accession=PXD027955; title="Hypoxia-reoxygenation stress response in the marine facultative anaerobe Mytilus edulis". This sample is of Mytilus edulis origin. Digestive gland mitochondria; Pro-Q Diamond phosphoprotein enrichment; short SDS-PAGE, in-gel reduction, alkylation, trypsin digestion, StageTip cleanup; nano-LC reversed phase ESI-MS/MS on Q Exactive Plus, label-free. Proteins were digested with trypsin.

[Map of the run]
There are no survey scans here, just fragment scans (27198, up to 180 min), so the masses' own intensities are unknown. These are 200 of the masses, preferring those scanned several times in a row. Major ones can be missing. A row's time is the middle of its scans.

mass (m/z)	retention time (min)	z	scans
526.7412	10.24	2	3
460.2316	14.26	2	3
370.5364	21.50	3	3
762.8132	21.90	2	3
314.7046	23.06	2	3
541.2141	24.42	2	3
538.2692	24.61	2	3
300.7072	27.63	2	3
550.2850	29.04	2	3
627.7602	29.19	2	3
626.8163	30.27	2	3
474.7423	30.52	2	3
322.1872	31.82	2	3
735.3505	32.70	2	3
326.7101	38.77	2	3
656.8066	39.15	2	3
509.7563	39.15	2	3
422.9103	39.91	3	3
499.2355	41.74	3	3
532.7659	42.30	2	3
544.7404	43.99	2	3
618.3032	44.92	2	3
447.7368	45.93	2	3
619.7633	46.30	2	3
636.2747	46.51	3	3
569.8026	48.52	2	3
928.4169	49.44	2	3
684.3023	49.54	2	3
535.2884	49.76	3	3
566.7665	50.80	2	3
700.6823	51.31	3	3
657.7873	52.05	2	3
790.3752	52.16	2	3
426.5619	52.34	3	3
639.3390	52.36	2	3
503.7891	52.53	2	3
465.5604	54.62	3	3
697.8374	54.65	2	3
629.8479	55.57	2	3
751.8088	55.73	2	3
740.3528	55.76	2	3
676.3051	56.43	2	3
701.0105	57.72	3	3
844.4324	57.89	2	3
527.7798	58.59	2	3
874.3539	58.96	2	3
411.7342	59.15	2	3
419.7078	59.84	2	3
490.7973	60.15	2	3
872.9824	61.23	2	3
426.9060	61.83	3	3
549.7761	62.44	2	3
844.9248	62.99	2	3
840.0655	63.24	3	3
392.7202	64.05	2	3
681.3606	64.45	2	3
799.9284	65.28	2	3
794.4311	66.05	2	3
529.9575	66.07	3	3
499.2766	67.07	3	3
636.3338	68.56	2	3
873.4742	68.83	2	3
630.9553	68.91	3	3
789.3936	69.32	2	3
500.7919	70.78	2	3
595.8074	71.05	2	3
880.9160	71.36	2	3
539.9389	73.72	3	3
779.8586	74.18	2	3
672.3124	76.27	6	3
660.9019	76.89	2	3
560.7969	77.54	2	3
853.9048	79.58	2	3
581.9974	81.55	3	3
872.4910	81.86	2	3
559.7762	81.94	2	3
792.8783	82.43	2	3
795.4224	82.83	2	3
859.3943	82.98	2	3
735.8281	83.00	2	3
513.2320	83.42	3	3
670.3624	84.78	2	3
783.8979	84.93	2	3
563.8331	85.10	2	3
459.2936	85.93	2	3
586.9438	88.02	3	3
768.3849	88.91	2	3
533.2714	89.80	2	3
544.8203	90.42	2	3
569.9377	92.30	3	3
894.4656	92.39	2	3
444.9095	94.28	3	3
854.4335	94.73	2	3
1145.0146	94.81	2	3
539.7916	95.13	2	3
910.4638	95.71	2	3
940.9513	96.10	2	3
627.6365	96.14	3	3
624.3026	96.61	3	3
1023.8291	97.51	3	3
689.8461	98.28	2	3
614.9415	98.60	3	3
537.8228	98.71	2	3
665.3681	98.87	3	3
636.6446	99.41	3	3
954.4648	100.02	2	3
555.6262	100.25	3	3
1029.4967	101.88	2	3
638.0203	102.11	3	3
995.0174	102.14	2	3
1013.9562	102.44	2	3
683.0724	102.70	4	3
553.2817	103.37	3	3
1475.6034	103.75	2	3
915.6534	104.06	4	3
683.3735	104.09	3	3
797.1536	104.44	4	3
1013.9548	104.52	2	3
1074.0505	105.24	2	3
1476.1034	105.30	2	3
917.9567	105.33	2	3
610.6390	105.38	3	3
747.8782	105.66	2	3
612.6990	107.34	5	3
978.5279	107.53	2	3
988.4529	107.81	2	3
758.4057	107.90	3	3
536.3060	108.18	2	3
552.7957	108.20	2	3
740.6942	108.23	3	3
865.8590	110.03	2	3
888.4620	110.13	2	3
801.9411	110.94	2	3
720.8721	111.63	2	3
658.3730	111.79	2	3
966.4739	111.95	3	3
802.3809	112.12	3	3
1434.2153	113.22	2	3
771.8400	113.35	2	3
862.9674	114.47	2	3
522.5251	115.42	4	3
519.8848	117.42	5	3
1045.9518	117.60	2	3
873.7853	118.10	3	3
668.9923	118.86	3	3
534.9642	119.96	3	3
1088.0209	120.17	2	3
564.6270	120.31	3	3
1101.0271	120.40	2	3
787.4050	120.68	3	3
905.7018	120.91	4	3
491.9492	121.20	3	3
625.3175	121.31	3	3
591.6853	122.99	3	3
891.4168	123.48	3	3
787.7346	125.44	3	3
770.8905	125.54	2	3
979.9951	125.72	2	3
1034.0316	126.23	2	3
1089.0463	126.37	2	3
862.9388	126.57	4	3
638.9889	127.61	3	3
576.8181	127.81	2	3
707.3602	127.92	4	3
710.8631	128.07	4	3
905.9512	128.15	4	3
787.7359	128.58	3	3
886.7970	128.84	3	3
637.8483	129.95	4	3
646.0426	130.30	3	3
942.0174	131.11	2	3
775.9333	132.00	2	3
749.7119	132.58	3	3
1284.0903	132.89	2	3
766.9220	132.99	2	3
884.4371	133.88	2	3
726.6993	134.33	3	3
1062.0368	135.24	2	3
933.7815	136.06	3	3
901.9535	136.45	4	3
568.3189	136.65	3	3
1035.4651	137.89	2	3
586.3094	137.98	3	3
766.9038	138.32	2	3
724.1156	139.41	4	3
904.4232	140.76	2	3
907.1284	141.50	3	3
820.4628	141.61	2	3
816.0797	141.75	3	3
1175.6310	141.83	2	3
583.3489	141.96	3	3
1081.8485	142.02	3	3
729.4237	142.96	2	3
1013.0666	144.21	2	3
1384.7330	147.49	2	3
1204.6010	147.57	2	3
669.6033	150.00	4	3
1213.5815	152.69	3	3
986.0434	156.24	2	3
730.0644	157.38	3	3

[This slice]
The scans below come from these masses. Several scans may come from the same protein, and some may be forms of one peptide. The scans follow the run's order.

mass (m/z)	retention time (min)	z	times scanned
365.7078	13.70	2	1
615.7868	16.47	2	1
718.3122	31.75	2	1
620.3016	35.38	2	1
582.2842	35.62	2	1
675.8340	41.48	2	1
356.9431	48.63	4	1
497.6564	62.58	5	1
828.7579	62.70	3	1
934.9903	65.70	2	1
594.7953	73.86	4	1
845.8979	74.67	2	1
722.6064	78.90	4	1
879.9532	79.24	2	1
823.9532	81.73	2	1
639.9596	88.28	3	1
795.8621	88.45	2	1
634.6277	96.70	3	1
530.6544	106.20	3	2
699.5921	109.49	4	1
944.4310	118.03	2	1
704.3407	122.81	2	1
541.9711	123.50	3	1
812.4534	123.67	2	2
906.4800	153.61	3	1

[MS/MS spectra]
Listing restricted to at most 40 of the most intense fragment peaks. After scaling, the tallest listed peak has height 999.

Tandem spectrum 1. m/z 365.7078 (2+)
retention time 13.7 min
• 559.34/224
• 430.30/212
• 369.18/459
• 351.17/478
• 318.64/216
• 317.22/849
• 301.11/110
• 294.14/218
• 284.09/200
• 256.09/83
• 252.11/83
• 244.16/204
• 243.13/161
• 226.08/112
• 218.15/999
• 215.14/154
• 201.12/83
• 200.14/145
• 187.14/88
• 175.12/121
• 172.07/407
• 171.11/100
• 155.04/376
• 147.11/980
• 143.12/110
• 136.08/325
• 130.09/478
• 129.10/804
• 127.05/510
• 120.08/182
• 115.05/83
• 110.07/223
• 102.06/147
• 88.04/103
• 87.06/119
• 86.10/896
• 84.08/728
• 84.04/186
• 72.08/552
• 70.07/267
Explained peaks:
  147.11 y1 +K
  218.15 y2 +A
  317.22 y3 +V
  430.30 y4 +I
  559.34 y5 +E
  172.07 b2 +GN
  301.11 b3 +E
  129.10 y1-H2O
  130.09 y1-NH3
  200.14 y2-H2O
  201.12 y2-NH3
  155.04 b2-NH3
  284.09 b3-NH3
  143.12 internal VA-CO
  171.11 internal VA
  215.14 internal EI-CO
  243.13 internal EI
  72.08 immonium V
  84.04 immonium E-H2O
  84.08 immonium K-NH3
  86.10 immonium L/I
  87.06 immonium N
  102.06 immonium E
Best candidate: GNEIVAK - high

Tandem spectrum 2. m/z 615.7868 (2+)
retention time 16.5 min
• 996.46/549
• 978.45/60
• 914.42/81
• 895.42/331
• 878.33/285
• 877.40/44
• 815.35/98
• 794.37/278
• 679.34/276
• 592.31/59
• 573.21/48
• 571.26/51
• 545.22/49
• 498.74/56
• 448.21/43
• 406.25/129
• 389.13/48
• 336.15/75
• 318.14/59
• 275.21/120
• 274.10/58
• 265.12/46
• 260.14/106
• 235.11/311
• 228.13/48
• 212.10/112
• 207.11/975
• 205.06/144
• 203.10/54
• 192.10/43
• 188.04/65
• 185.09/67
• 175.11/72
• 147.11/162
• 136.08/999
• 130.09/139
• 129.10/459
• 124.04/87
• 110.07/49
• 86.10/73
Explained peaks:
  147.11 y1 +K
  275.21 y2 +K
  406.25 y3 +M
  592.31 y5 +GE
  679.34 y6 +S
  794.37 y7 +D
  895.42 y8 +T
  448.21 y8(2+)
  996.46 y9 +T
  498.74 y9(2+)
  235.11 b2 +AY
  336.15 b3 +T
  129.10 y1-H2O
  130.09 y1-NH3
  877.40 y8-H2O
  978.45 y9-H2O
  571.26 y10-H2O(2+)
  318.14 b3-H2O
  207.11 a2
  175.11 internal TT-CO
  185.09 internal TT-H2O
  203.10 internal TT
  260.14 internal MK
  265.12 internal YT
  274.10 internal SGE
  389.13 internal DSGE
  136.08 immonium Y
Best candidate: AYTTDSGEMKK - high

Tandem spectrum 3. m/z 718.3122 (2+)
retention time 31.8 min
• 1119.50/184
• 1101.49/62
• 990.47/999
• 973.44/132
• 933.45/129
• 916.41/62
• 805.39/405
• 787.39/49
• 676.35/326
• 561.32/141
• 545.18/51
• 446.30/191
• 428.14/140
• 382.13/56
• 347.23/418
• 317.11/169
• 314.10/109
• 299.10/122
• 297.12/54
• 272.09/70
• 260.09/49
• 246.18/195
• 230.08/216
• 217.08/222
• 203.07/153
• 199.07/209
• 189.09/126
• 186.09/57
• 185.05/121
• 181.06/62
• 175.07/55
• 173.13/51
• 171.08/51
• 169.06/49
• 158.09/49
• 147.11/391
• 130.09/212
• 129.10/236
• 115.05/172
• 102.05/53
Explained peaks:
  147.11 y1 +K
  246.18 y2 +V
  347.23 y3 +T
  446.30 y4 +V
  561.32 y5 +D
  676.35 y6 +D
  805.39 y7 +E
  933.45 y8 +Q
  990.47 y9 +G
  1119.50 y10 +E
  115.05 b2 +GG
  230.08 b3 +D
  317.11 b4 +S
  129.10 y1-H2O
  130.09 y1-NH3
  787.39 y7-H2O
  973.44 y9-NH3
  299.10 b4-H2O
  428.14 b5-H2O
  158.09 internal GQ-CO
  175.07 internal DS-CO
  185.05 internal DS-H2O
  186.09 internal GQ
  189.09 internal SE-CO
  199.07 internal SE-H2O
  203.07 internal DS
  217.08 internal SE
  260.09 internal GDS
  102.05 immonium E
Best candidate: GGDSEGQEDDVTVK - high

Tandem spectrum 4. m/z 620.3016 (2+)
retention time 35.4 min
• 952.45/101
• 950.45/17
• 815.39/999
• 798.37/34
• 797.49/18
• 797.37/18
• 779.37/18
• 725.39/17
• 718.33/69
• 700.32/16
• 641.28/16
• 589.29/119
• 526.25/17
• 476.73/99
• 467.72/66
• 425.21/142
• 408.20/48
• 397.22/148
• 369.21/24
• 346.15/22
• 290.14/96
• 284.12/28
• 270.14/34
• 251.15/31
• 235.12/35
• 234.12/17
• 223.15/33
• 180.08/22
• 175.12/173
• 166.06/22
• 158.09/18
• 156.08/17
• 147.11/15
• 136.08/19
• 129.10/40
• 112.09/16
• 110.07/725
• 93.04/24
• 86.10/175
Explained peaks:
  175.12 y1 +R
  290.14 y2 +D
  589.29 y5 +GLE
  718.33 y6 +E
  815.39 y7 +P
  408.20 y7(2+)
  952.45 y8 +H
  476.73 y8(2+)
  425.21 b4
  950.45 b9
  158.09 y1-NH3
  700.32 y6-H2O
  797.37 y7-H2O
  798.37 y7-NH3
  467.72 y8-H2O(2+)
  270.14 b3-H2O
  397.22 a4
  223.15 internal IH-CO
  235.12 internal HP
  251.15 internal IH
  284.12 internal PEG
  526.25 internal PEGLE
  641.28 internal PEGLED
  86.10 immonium L/I
  110.07 immonium H
  112.09 immonium R-NH3
Best candidate: SSIHPEGLEDR - high

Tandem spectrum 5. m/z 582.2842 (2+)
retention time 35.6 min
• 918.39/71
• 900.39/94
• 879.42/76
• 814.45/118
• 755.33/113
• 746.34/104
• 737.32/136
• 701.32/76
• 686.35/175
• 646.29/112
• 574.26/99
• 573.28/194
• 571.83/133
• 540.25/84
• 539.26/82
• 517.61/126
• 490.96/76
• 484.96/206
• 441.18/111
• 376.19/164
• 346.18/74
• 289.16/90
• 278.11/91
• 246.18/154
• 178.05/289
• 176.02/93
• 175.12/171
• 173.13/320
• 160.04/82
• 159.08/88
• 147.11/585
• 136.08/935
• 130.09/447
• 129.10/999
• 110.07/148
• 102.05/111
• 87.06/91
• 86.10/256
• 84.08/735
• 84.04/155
Explained peaks:
  147.11 y1 +K
  246.18 y2 +V
  686.35 y5 +NYY
  814.45 y6 +K
  755.33 b6
  918.39 b7 +Y
  129.10 y1-H2O
  130.09 y1-NH3
  574.26 b5-H2O
  737.32 b6-H2O
  900.39 b7-H2O
  102.05 a1
  159.08 a2
  573.28 prec-H2O(2+)
  278.11 internal NY
  441.18 internal NYY
  84.04 immonium E-H2O
  84.08 immonium K-NH3
  87.06 immonium N
  136.08 immonium Y
Best candidate: EGYKNYYVK - fairly high

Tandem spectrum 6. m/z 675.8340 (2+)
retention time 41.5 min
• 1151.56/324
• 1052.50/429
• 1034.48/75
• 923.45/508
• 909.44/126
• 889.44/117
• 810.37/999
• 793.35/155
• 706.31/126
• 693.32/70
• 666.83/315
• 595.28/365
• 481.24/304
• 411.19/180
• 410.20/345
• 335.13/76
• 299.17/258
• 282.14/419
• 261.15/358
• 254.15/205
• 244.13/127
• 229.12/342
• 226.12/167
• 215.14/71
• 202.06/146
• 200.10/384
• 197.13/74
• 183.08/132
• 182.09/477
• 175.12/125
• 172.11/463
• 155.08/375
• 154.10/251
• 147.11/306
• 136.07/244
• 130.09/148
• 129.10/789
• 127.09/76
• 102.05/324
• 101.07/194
Explained peaks:
  147.11 y1 +K
  261.15 y2 +N
  481.24 y4 +GY
  595.28 y5 +N
  810.37 y7 +SQ
  923.45 y8 +I
  1052.50 y9 +E
  1151.56 y10 +V
  200.10 b2 +QA
  299.17 b3 +V
  129.10 y1-H2O
  130.09 y1-NH3
  244.13 y2-NH3
  706.31 y6-NH3
  793.35 y7-NH3
  1034.48 y9-H2O
  182.09 b2-H2O
  183.08 b2-NH3
  282.14 b3-NH3
  410.20 b4-H2O
  411.19 b4-NH3
  909.44 b9-H2O
  101.07 a1
  172.11 a2
  666.83 prec-H2O(2+)
  229.12 internal VE
  335.13 internal NGY
  102.05 immonium E
  136.07 immonium Y
Best candidate: QAVEISQNGYNK - high

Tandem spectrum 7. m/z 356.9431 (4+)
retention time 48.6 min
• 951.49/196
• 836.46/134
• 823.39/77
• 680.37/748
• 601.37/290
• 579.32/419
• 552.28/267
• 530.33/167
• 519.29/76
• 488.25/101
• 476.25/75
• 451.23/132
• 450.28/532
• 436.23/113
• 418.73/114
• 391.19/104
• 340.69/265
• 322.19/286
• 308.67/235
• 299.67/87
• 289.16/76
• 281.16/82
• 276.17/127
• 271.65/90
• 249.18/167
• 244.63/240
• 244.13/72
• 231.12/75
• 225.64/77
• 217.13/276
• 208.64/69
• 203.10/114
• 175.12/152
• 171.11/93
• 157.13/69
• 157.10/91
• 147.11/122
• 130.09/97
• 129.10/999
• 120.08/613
Explained peaks:
  147.11 y1 +K
  450.28 y3 +FR
  225.64 y3(2+)
  579.32 y4 +E
  680.37 y5 +T
  340.69 y5(2+)
  836.46 y7 +GV
  418.73 y7(2+)
  951.49 y8 +N(+0.98)
  476.25 y8(2+)
  129.10 y1-H2O
  130.09 y1-NH3
  217.13 y3-NH3(2+)
  281.16 y4-H2O(2+)
  171.11 a2
  157.10 internal GV
  244.13 internal KN(+0.98)
  276.17 internal FK
  391.19 internal FKN(+0.98)
  488.25 internal PFKN(+0.98)
  120.08 immonium F
Best candidate: TPFKN(+0.98)GVTEFRK - high

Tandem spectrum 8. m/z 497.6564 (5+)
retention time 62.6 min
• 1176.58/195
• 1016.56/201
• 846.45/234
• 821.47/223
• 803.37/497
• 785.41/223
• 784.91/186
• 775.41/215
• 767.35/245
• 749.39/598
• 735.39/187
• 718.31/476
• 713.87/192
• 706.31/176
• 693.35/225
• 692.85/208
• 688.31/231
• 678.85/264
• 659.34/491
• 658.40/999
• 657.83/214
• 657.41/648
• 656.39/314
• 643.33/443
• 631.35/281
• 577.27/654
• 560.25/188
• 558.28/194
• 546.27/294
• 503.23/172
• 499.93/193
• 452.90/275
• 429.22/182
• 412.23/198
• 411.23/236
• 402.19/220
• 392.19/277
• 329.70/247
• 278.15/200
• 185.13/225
Explained peaks:
  278.15 y2 +MK
  392.19 y3 +N
  577.27 y5 +GQ
  706.31 y6 +E
  803.37 y7 +P
  402.19 y7(2+)
  185.13 b2 +LA
  749.39 b13(2+)
  499.93 b13(3+)
  503.23 y4-NH3
  560.25 y5-NH3
  688.31 y6-H2O
Best candidate: LAGIVRPHDLQC(+57.02)HLAPEGQNMK - fairly high

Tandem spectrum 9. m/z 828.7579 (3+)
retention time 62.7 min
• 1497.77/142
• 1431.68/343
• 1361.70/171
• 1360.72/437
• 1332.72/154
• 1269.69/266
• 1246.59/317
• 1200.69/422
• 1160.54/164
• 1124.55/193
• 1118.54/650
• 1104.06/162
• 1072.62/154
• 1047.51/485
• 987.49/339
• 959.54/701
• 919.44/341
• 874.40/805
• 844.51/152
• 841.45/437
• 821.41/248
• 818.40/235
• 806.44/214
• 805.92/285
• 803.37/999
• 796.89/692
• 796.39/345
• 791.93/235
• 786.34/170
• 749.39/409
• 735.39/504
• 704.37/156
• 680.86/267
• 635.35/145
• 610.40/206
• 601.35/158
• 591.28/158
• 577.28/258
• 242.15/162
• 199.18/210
Same neutral mass as scan 8, at another charge and at about the same time. Shared peaks include that scan's b13(2+), y5 and y7.
Explained peaks:
  577.28 y5
  803.37 y7 +PE
  874.40 y8 +A
  987.49 y9 +L
  1124.55 y10 +H
  242.15 b3 +LAG
  610.40 b6 +IVR
  844.51 b8 +PH
  959.54 b9 +D
  1072.62 b10 +L
  1200.69 b11 +Q
  1360.72 b12 +C(+57.02)
  680.86 b12(2+)
  1497.77 b13 +H
  749.39 b13(2+)
  841.45 b15(2+) +LA
  1104.06 b20(2+)
  786.34 y7-NH3
  1332.72 a12
Best candidate: LAGIVRPHDLQC(+57.02)HLAPEGQNMK - high

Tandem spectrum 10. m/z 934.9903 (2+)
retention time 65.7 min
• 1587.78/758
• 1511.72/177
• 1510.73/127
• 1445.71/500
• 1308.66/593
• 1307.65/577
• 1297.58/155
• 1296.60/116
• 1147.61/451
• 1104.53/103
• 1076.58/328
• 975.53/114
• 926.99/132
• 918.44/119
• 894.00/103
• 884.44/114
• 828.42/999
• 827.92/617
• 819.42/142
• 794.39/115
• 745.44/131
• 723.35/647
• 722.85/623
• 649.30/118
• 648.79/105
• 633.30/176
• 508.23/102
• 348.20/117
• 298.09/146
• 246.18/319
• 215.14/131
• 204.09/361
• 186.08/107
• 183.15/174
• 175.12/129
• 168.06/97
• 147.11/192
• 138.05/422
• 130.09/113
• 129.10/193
Explained peaks:
  147.11 y1 +K
  246.18 y2 +V
  745.44 y7
  975.53 y9 +TE
  1076.58 y10 +T
  1147.61 y11 +A
  1307.65 y12 +C(+57.02)
  722.85 y13(2+) +H
  827.92 y15(2+) +PL
  215.14 b2 +LT
  1510.73 b14
  129.10 y1-H2O
  130.09 y1-NH3
  348.20 internal PLH
  508.23 internal PLHC(+57.02)
  723.35 y13(2+) M+1
  828.42 y15(2+) M+1
  1308.66 y12 M+1
  1511.72 b14 M+1
Best candidate: LTPLHC(+57.02)ATTEGTVEIVK - high

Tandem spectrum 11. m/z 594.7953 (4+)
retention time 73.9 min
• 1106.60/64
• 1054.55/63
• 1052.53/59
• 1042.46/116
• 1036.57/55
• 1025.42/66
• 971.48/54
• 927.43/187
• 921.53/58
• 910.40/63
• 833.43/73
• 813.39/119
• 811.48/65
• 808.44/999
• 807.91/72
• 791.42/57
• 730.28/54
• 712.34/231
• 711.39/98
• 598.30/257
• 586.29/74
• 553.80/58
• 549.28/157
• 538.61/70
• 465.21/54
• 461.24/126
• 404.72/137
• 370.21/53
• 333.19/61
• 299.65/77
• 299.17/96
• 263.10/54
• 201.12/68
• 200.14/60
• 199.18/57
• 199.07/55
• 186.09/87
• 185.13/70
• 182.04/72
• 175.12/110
Explained peaks:
  175.12 y1 +R
  333.19 y3 +SA
  461.24 y4 +Q
  598.30 y5 +H
  299.65 y5(2+)
  711.39 y6 +I
  808.44 y7 +P
  404.72 y7(2+)
  921.53 y8 +I
  1106.60 y10 +AN
  553.80 y10(2+)
  730.28 b6
  791.42 y7-NH3
  199.07 b2-CH4SO
  185.13 internal AL
  186.09 internal AN
  299.17 internal LAN
  370.21 internal ALAN
Best candidate: DM(+15.99)SHDKNLEALANIPIHQSAR - fairly high

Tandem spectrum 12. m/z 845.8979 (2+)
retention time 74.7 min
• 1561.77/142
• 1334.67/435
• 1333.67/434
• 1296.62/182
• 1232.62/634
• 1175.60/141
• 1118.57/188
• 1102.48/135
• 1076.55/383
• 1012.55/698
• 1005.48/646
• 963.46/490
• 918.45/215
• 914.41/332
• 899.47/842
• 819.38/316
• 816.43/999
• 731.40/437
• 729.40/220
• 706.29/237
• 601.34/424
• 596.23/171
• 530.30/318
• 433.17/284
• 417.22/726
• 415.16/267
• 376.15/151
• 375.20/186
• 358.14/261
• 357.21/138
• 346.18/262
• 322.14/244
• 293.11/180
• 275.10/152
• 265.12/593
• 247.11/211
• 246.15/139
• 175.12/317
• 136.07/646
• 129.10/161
Explained peaks:
  175.12 y1 +R
  346.18 y3 +GN
  417.22 y4 +A
  530.30 y5 +I
  601.34 y6 +A
  729.40 y7 +Q
  816.43 y8 +S
  963.46 y9 +M(+15.99)
  1076.55 y10 +L
  1296.62 y12 +GY
  293.11 b2 +EY
  899.47 y9-CH4SO
  1012.55 y10-CH4SO
  1232.62 y12-CH4SO
  275.10 b2-H2O
  376.15 b3-H2O
  433.17 b4-H2O
  596.23 b5-H2O
  265.12 a2
  322.14 internal YTG
  136.07 immonium Y
Best candidate: EYTGYLM(+15.99)SQAIAGNR isolated at M+1 - fairly high

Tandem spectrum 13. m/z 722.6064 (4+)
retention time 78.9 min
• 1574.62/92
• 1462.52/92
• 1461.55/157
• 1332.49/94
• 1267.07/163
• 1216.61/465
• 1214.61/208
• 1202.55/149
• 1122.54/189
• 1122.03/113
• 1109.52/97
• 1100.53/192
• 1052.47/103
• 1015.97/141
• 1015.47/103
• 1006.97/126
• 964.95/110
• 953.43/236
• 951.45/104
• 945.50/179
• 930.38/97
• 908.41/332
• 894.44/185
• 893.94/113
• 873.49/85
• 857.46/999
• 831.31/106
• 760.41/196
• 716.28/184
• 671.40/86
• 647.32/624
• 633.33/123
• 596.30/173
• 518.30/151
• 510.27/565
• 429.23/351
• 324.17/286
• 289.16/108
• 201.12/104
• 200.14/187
Explained peaks:
  510.27 y4
  647.32 y5 +H
  324.17 y5(2+)
  760.41 y6 +L
  857.46 y7 +P
  429.23 y7(2+)
  893.94 y15(2+)
  596.30 y15(3+)
  951.45 y16(2+) +D
  1122.03 y20(2+)
  1100.53 b10
  908.41 b16(2+)
  964.95 b17(2+) +L
  1015.47 b18(2+) +T
  1006.97 b18-NH3(2+)
  894.44 y15(2+) M+1
  1015.97 b18(2+) M+1
  1122.54 y20(2+) M+1
Best candidate: KLIEC(+57.02)GANVDARDEEDLTPLHYTAR isolated at M+1 - fairly high

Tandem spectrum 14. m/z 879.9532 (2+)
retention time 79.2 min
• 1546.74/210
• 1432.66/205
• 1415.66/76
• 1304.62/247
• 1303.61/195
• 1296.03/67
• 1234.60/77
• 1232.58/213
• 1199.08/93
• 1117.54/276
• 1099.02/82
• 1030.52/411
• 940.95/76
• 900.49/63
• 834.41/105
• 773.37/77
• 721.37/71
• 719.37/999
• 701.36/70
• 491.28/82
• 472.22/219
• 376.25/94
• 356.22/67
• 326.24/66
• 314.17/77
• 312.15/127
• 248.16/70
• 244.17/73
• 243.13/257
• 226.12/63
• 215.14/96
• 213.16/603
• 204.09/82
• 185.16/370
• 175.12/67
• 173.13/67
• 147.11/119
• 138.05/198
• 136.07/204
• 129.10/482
Explained peaks:
  147.11 y1 +K
  248.16 y2 +T
  376.25 y3 +K
  491.28 y4 +D
  719.37 y6 +PM
  834.41 y7 +D
  1030.52 y9 +PV
  1117.54 y10 +S
  1232.58 y11 +D
  1303.61 y12 +A
  1432.66 y13 +E
  773.37 y14(2+) +L
  213.16 b2 +VL
  326.24 b3 +L
  129.10 y1-H2O
  701.36 y6-H2O
  185.16 a2
  215.14 internal LE-CO
  243.13 internal LE
  312.15 internal PVD
  314.17 internal LEA
  356.22 internal LLE
  472.22 internal PMDK
  1304.62 y12 M+1
Best candidate: VLLEADSPVDPMDKTK isolated at M+1 - high

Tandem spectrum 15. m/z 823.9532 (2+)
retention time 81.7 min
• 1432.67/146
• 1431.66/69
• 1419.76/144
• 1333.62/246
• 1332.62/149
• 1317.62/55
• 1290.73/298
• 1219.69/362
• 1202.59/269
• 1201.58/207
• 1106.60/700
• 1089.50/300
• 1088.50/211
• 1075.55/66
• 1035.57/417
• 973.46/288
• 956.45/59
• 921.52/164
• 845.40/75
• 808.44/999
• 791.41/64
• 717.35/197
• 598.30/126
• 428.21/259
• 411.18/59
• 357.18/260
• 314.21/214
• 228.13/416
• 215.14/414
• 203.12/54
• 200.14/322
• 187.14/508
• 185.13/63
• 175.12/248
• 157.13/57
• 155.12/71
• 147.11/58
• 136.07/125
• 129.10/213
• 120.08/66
Against scan 11, this peptide measures about 729.26 Da lighter. The peaks in common include that scan's y1, y5, y7, y8 and y10.
Explained peaks:
  175.12 y1 +R
  598.30 y5
  808.44 y7 +PI
  921.52 y8 +I
  1035.57 y9 +N
  1106.60 y10 +A
  1219.69 y11 +L
  1290.73 y12 +A
  1419.76 y13 +E
  228.13 b2 +NL
  357.18 b3 +E
  428.21 b4 +A
  791.41 y7-NH3
  411.18 b4-NH3
  200.14 a2
  157.13 internal AL-CO
  185.13 internal AL
Best candidate: NLEALANIPIHQSAR - high

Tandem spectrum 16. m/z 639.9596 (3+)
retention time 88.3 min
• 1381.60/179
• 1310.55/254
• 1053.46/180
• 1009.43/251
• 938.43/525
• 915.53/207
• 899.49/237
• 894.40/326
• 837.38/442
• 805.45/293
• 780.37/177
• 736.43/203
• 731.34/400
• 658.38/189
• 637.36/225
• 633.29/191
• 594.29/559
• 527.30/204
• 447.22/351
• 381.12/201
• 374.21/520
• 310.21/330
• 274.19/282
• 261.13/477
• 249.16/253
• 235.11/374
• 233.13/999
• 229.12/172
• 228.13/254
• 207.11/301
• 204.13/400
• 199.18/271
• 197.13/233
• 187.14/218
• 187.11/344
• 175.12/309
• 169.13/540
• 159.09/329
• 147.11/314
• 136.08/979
Explained peaks:
  147.11 y1 +K
  204.13 y2 +G
  447.22 y5 +AGD
  594.29 y6 +F
  731.34 y7 +H
  894.40 y8 +Y
  1009.43 y9 +D
  1310.55 y12 +SDV
  1381.60 y13 +A
  261.13 b2 +M(+15.99)L
  374.21 b3 +I
  187.11 y2-NH3
  197.13 b2-CH4SO
  310.21 b3-CH4SO
  233.13 a2
  207.11 internal YA-CO
  235.11 internal YA
  136.08 immonium Y
Best candidate: M(+15.99)LIYASDVDYHFAGDGK - high

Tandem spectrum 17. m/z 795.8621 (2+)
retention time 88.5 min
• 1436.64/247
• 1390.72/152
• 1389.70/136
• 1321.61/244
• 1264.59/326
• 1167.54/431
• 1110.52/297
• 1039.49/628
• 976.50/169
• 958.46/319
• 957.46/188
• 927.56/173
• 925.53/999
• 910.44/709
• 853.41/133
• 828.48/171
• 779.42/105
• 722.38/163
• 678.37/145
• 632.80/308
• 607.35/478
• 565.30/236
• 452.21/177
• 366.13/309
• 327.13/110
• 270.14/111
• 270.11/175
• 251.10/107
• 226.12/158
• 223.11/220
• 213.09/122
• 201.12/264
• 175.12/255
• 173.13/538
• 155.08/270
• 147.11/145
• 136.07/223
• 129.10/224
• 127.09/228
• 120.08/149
Explained peaks:
  175.12 y1 +R
  607.35 y5
  722.38 y6 +D
  853.41 y7 +M
  910.44 y8 +G
  1039.49 y9 +E
  1110.52 y10 +A
  1167.54 y11 +G
  1264.59 y12 +P
  632.80 y12(2+)
  1321.61 y13 +G
  1436.64 y14 +D
  155.08 b2 +GP
  270.11 b3 +D
  327.13 b4 +G
  127.09 a2
  213.09 internal PD
  226.12 internal PGA
  120.08 immonium F
Best candidate: GPDGPGAEGMDSVVFR - high

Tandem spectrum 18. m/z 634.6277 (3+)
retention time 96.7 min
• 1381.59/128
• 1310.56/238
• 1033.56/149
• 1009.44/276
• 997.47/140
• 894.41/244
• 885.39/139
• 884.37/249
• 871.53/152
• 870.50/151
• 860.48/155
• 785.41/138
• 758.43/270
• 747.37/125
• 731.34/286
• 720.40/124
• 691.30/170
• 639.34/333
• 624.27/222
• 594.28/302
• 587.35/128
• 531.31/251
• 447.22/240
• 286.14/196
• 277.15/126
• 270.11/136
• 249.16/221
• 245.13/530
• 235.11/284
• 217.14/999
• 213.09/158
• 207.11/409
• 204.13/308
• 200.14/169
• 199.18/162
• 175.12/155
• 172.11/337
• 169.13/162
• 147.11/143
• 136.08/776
Against scan 16, the neutral mass is about 16.00 Da lighter. The peaks in common include scan 16's y2, y5, y6, y7, y8, y9, y12 and y13. Moved by the same mass: scan 16's b2 to 245.13.
Explained peaks:
  147.11 y1 +K
  204.13 y2 +G
  447.22 y5 +AGD
  594.28 y6 +F
  731.34 y7 +H
  894.41 y8 +Y
  1009.44 y9 +D
  1310.56 y12 +SDV
  1381.59 y13 +A
  691.30 y13(2+)
  245.13 b2 +ML
  217.14 a2
  207.11 internal YA-CO
  235.11 internal YA
  249.16 internal IY-CO
  277.15 internal IY
  136.08 immonium Y
Best candidate: MLIYASDVDYHFAGDGK - high

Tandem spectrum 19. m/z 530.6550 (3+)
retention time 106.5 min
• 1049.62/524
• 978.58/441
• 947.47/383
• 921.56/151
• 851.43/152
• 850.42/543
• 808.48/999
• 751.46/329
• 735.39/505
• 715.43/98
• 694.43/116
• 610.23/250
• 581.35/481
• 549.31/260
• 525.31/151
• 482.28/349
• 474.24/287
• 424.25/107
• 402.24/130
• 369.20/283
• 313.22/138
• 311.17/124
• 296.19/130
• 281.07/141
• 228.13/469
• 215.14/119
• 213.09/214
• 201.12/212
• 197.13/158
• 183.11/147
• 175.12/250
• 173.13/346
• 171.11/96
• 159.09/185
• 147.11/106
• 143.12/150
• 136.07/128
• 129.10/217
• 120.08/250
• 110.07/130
Explained peaks:
  175.12 y1 +R
  369.20 y3 +GH
  482.28 y4 +L
  581.35 y5 +V
  694.43 y6 +I
  751.46 y7 +G
  808.48 y8 +G
  921.56 y9 +L
  978.58 y10 +G
  1049.62 y11 +A
  525.31 y11(2+)
  228.13 b3 +AGV
  424.25 b5-H2O
  143.12 internal VA-CO
  171.11 internal VA
  173.13 internal TV-CO
  183.11 internal TV-H2O
  197.13 internal IT-H2O
  201.12 internal TV
  215.14 internal IT
  110.07 immonium H
Best candidate: AGVITVAGLGGIVLGHR - high

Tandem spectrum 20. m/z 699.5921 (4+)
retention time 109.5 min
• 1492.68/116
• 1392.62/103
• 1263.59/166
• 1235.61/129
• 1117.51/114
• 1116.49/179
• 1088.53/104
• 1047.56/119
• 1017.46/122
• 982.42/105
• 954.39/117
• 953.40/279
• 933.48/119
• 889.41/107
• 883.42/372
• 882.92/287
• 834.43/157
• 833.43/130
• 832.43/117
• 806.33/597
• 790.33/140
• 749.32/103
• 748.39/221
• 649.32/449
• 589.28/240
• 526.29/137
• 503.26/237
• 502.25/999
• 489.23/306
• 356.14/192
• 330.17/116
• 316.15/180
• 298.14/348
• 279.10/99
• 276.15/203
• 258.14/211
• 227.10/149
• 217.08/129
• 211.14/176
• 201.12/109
Explained peaks:
  276.15 y2 +EK
  502.25 y4 +PE
  649.32 y5 +F
  748.39 y6 +V
  882.92 y14(2+)
  316.15 b3 +VSE
  526.29 b5 +LP
  258.14 y2-H2O
  298.14 b3-H2O
  330.17 internal SEL
  356.14 internal PEE
  489.23 internal PIYD
  790.33 internal PEDRYE
  883.42 y14(2+) M+1
Best candidate: VSELPIYDNPEDRYEVQVFPEEK - fairly high

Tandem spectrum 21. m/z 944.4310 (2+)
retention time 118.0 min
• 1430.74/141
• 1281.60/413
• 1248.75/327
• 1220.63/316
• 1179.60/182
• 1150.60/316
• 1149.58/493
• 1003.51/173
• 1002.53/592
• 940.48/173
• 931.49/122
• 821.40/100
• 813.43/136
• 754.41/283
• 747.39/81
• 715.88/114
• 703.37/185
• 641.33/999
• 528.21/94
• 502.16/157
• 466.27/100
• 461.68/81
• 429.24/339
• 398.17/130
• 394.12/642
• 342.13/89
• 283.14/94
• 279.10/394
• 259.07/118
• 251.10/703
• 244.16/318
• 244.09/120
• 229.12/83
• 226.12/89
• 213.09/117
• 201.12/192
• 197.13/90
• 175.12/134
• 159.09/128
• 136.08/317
Explained peaks:
  244.16 y2 +PK
  429.24 y4 +GQ
  641.33 y6 +PD
  754.41 y7 +L
  940.48 y8 +W
  1281.60 y11 +PDE
  279.10 b2 +DY
  394.12 b3 +D
  251.10 a2
  213.09 internal PD
  226.12 internal QP
  342.13 internal PDE
  398.17 internal PDGQ
  528.21 internal PDEW
  136.08 immonium Y
  159.09 immonium W
Best candidate: DYDVNPDEWLPDGQPK - fairly high

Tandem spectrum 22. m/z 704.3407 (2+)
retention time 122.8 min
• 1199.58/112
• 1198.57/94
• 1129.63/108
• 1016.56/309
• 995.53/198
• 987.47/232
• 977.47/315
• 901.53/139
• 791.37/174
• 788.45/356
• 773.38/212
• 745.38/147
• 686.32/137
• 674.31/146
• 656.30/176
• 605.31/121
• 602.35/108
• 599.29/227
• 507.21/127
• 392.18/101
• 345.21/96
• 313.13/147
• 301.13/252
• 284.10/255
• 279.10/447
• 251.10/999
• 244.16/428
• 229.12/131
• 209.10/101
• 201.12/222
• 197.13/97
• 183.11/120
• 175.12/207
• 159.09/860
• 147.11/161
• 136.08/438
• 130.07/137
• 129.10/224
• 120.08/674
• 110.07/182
Explained peaks:
  175.12 y1 +R
  605.31 y5
  791.37 y7 +AD
  977.47 y9 +SV
  313.13 b3-H2O
  159.09 immonium W
Best candidate: GSWVSVADMLADR isolated at M+1 - medium

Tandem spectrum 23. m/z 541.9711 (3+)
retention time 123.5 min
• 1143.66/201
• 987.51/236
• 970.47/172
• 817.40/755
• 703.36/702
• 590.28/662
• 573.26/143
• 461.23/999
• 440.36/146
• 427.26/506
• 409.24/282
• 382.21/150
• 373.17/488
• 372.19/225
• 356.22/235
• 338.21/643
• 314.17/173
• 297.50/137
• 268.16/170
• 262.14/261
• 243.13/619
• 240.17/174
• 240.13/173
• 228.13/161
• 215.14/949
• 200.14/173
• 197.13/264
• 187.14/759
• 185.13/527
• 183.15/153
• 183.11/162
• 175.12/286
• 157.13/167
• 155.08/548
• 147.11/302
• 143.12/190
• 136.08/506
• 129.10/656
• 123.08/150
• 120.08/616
Explained peaks:
  147.11 y1 +K
  262.14 y2 +D
  461.23 y4 +AQ
  590.28 y5 +E
  703.36 y6 +L
  817.40 y7 +N
  987.51 y9 +GI
  243.13 b2 +EL
  356.22 b3 +L
  427.26 b4 +A
  129.10 y1-H2O
  372.19 y3-H2O
  373.17 y3-NH3
  573.26 y5-NH3
  338.21 b3-H2O
  409.24 b4-H2O
  215.14 a2
  155.08 internal PG
  157.13 internal LA-CO
  185.13 internal LA
  200.14 internal IN-CO
  228.13 internal IN
  268.16 internal LPG
  314.17 internal LEA
  382.21 internal PGIN
Best candidate: ELLALPGINLEAQDK - high

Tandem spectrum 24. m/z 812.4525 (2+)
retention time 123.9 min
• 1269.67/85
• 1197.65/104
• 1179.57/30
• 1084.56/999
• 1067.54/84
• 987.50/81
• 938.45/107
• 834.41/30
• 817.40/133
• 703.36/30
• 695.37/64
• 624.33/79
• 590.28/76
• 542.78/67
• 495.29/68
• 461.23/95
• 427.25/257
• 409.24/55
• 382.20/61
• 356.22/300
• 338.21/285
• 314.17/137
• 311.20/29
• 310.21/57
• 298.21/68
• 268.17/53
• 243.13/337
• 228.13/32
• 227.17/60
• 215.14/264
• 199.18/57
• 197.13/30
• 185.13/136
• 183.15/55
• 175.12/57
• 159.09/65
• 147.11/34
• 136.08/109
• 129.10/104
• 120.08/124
Same neutral mass as scan 23, in a different charge state and at about the same time. Recurring here: scan 23's b3, b4, y1, y4, y5, y6, y7 and y9.
Explained peaks:
  147.11 y1 +K
  461.23 y4 +AQD
  590.28 y5 +E
  703.36 y6 +L
  817.40 y7 +N
  987.50 y9 +GI
  1084.56 y10 +P
  542.78 y10(2+)
  1197.65 y11 +L
  243.13 b2 +EL
  356.22 b3 +L
  427.25 b4 +A
  129.10 y1-H2O
  1067.54 y10-NH3
  338.21 b3-H2O
  409.24 b4-H2O
  215.14 a2
  185.13 internal LA
  199.18 internal LL-CO
  227.17 internal LL
  228.13 internal IN
  268.17 internal LPG
  298.21 internal LLA
  314.17 internal LEA
  382.20 internal PGIN
  495.29 internal PGINL
  624.33 internal PGINLE
Best candidate: ELLALPGINLEAQDK - high

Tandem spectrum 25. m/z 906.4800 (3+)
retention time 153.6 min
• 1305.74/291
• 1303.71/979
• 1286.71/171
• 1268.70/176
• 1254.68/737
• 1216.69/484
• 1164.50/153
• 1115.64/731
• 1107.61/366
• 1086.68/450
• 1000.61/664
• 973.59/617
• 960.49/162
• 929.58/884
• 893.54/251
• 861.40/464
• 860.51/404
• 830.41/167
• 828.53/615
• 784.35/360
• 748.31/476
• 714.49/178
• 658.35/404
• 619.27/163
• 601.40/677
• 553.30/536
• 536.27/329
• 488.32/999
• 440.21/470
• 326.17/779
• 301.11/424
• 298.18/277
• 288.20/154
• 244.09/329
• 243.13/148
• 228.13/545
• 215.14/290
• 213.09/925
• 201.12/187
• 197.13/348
Explained peaks:
  288.20 y2 +IR
  488.32 y4 +SI
  601.40 y5 +L
  714.49 y6 +I
  828.53 y7 +N
  929.58 y8 +T
  1000.61 y9 +A
  1115.64 y10 +D
  1216.69 y11 +T
  1303.71 y12 +S
  228.13 b2 +LN
  440.21 b4 +PD
  553.30 b5 +I
  1286.71 y12-NH3
  536.27 b5-NH3
  201.12 internal LS
  213.09 internal PD
  215.14 internal EL-CO
  243.13 internal EL
  326.17 internal PDI
  619.27 internal PGSFTE
Best candidate: LNPDIPGSFTEELSTDATNILSIIR isolated at M+1 - high

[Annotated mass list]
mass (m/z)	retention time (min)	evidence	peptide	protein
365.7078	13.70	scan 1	GNEIVAK	TRPA1 (A0A8S3SII9)
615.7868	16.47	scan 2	AYTTDSGEMKK	TRPA1 (A0A8S3SII9)
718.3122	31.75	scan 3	GGDSEGQEDDVTVK	Thioredoxin-like protein 1 (A0A8S3QJ24)
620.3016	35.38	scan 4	SSIHPEGLEDR	Integrin beta (A0A8S3UF43)
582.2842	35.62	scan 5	EGYKNYYVK	Integrin beta (A0A8S3UF43)
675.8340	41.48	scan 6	QAVEISQNGYNK	MICOS complex subunit (A0A8S3UHE8)
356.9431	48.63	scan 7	TPFKN(+0.98)GVTEFRK	MICOS complex subunit (A0A8S3UHE8)
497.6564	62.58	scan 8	LAGIVRPHDLQC(+57.02)HLAPEGQNMK	Integrin beta (A0A8S3UF43)
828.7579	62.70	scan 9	LAGIVRPHDLQC(+57.02)HLAPEGQNMK	Integrin beta (A0A8S3UF43)
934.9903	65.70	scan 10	LTPLHC(+57.02)ATTEGTVEIVK	TRPA1 (A0A8S3SII9)
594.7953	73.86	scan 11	DM(+15.99)SHDKNLEALANIPIHQSAR	TRPA1 (A0A8S3SII9)
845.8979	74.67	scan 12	EYTGYLM(+15.99)SQAIAGNR isolated at M+1	Short-chain collagen C4 (A0A8S3R8F5)
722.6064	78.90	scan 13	KLIEC(+57.02)GANVDARDEEDLTPLHYTAR isolated at M+1	TRPA1 (A0A8S3SII9)
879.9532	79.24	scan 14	VLLEADSPVDPMDKTK isolated at M+1	TRPA1 (A0A8S3SII9)
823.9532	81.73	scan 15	NLEALANIPIHQSAR	TRPA1 (A0A8S3SII9)
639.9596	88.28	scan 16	M(+15.99)LIYASDVDYHFAGDGK	Integrin beta (A0A8S3UF43)
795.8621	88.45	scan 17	GPDGPGAEGMDSVVFR	Integrin beta (A0A8S3UF43)
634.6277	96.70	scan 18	MLIYASDVDYHFAGDGK	Integrin beta (A0A8S3UF43)
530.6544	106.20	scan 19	AGVITVAGLGGIVLGHR	MICOS complex subunit (A0A8S3UHE8)
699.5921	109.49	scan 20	VSELPIYDNPEDRYEVQVFPEEK	MICOS complex subunit (A0A8S3UHE8)
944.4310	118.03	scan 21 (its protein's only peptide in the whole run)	DYDVNPDEWLPDGQPK	Uncharacterized protein (A0A8S3TJN8) (rests on one peptide)
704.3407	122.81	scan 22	GSWVSVADMLADR isolated at M+1 (uncertain)	TRPA1 (A0A8S3SII9), if the peptide is right
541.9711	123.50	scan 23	ELLALPGINLEAQDK	TRPA1 (A0A8S3SII9)
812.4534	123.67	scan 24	ELLALPGINLEAQDK	TRPA1 (A0A8S3SII9)
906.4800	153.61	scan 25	LNPDIPGSFTEELSTDATNILSIIR isolated at M+1	Integrin beta (A0A8S3UF43)

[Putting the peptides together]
- Scans 1, 2, 10, 11, 13, 14, 15, 23 and 24: 8 peptides of TRPA1 (MEDL_34026, A0A8S3SII9). These scans cover residues 119-139, 187-211, 283-304, 340-356, 665-680 and 833-843 of its 1102 residues. Scan 22 may belong here too.
- Scans 4, 5, 8, 9, 16, 17, 18 and 25: 6 peptides of Integrin beta (MEDL_52080, A0A8S3UF43). These scans cover residues 1-39, 73-106, 180-190 and 526-541 of its 543 residues.
- Scans 6, 7, 19 and 20: 4 peptides of MICOS complex subunit (MEDL_54355, A0A8S3UHE8). These scans cover residues 15-49, 93-109 and 134-145 of its 575 residues.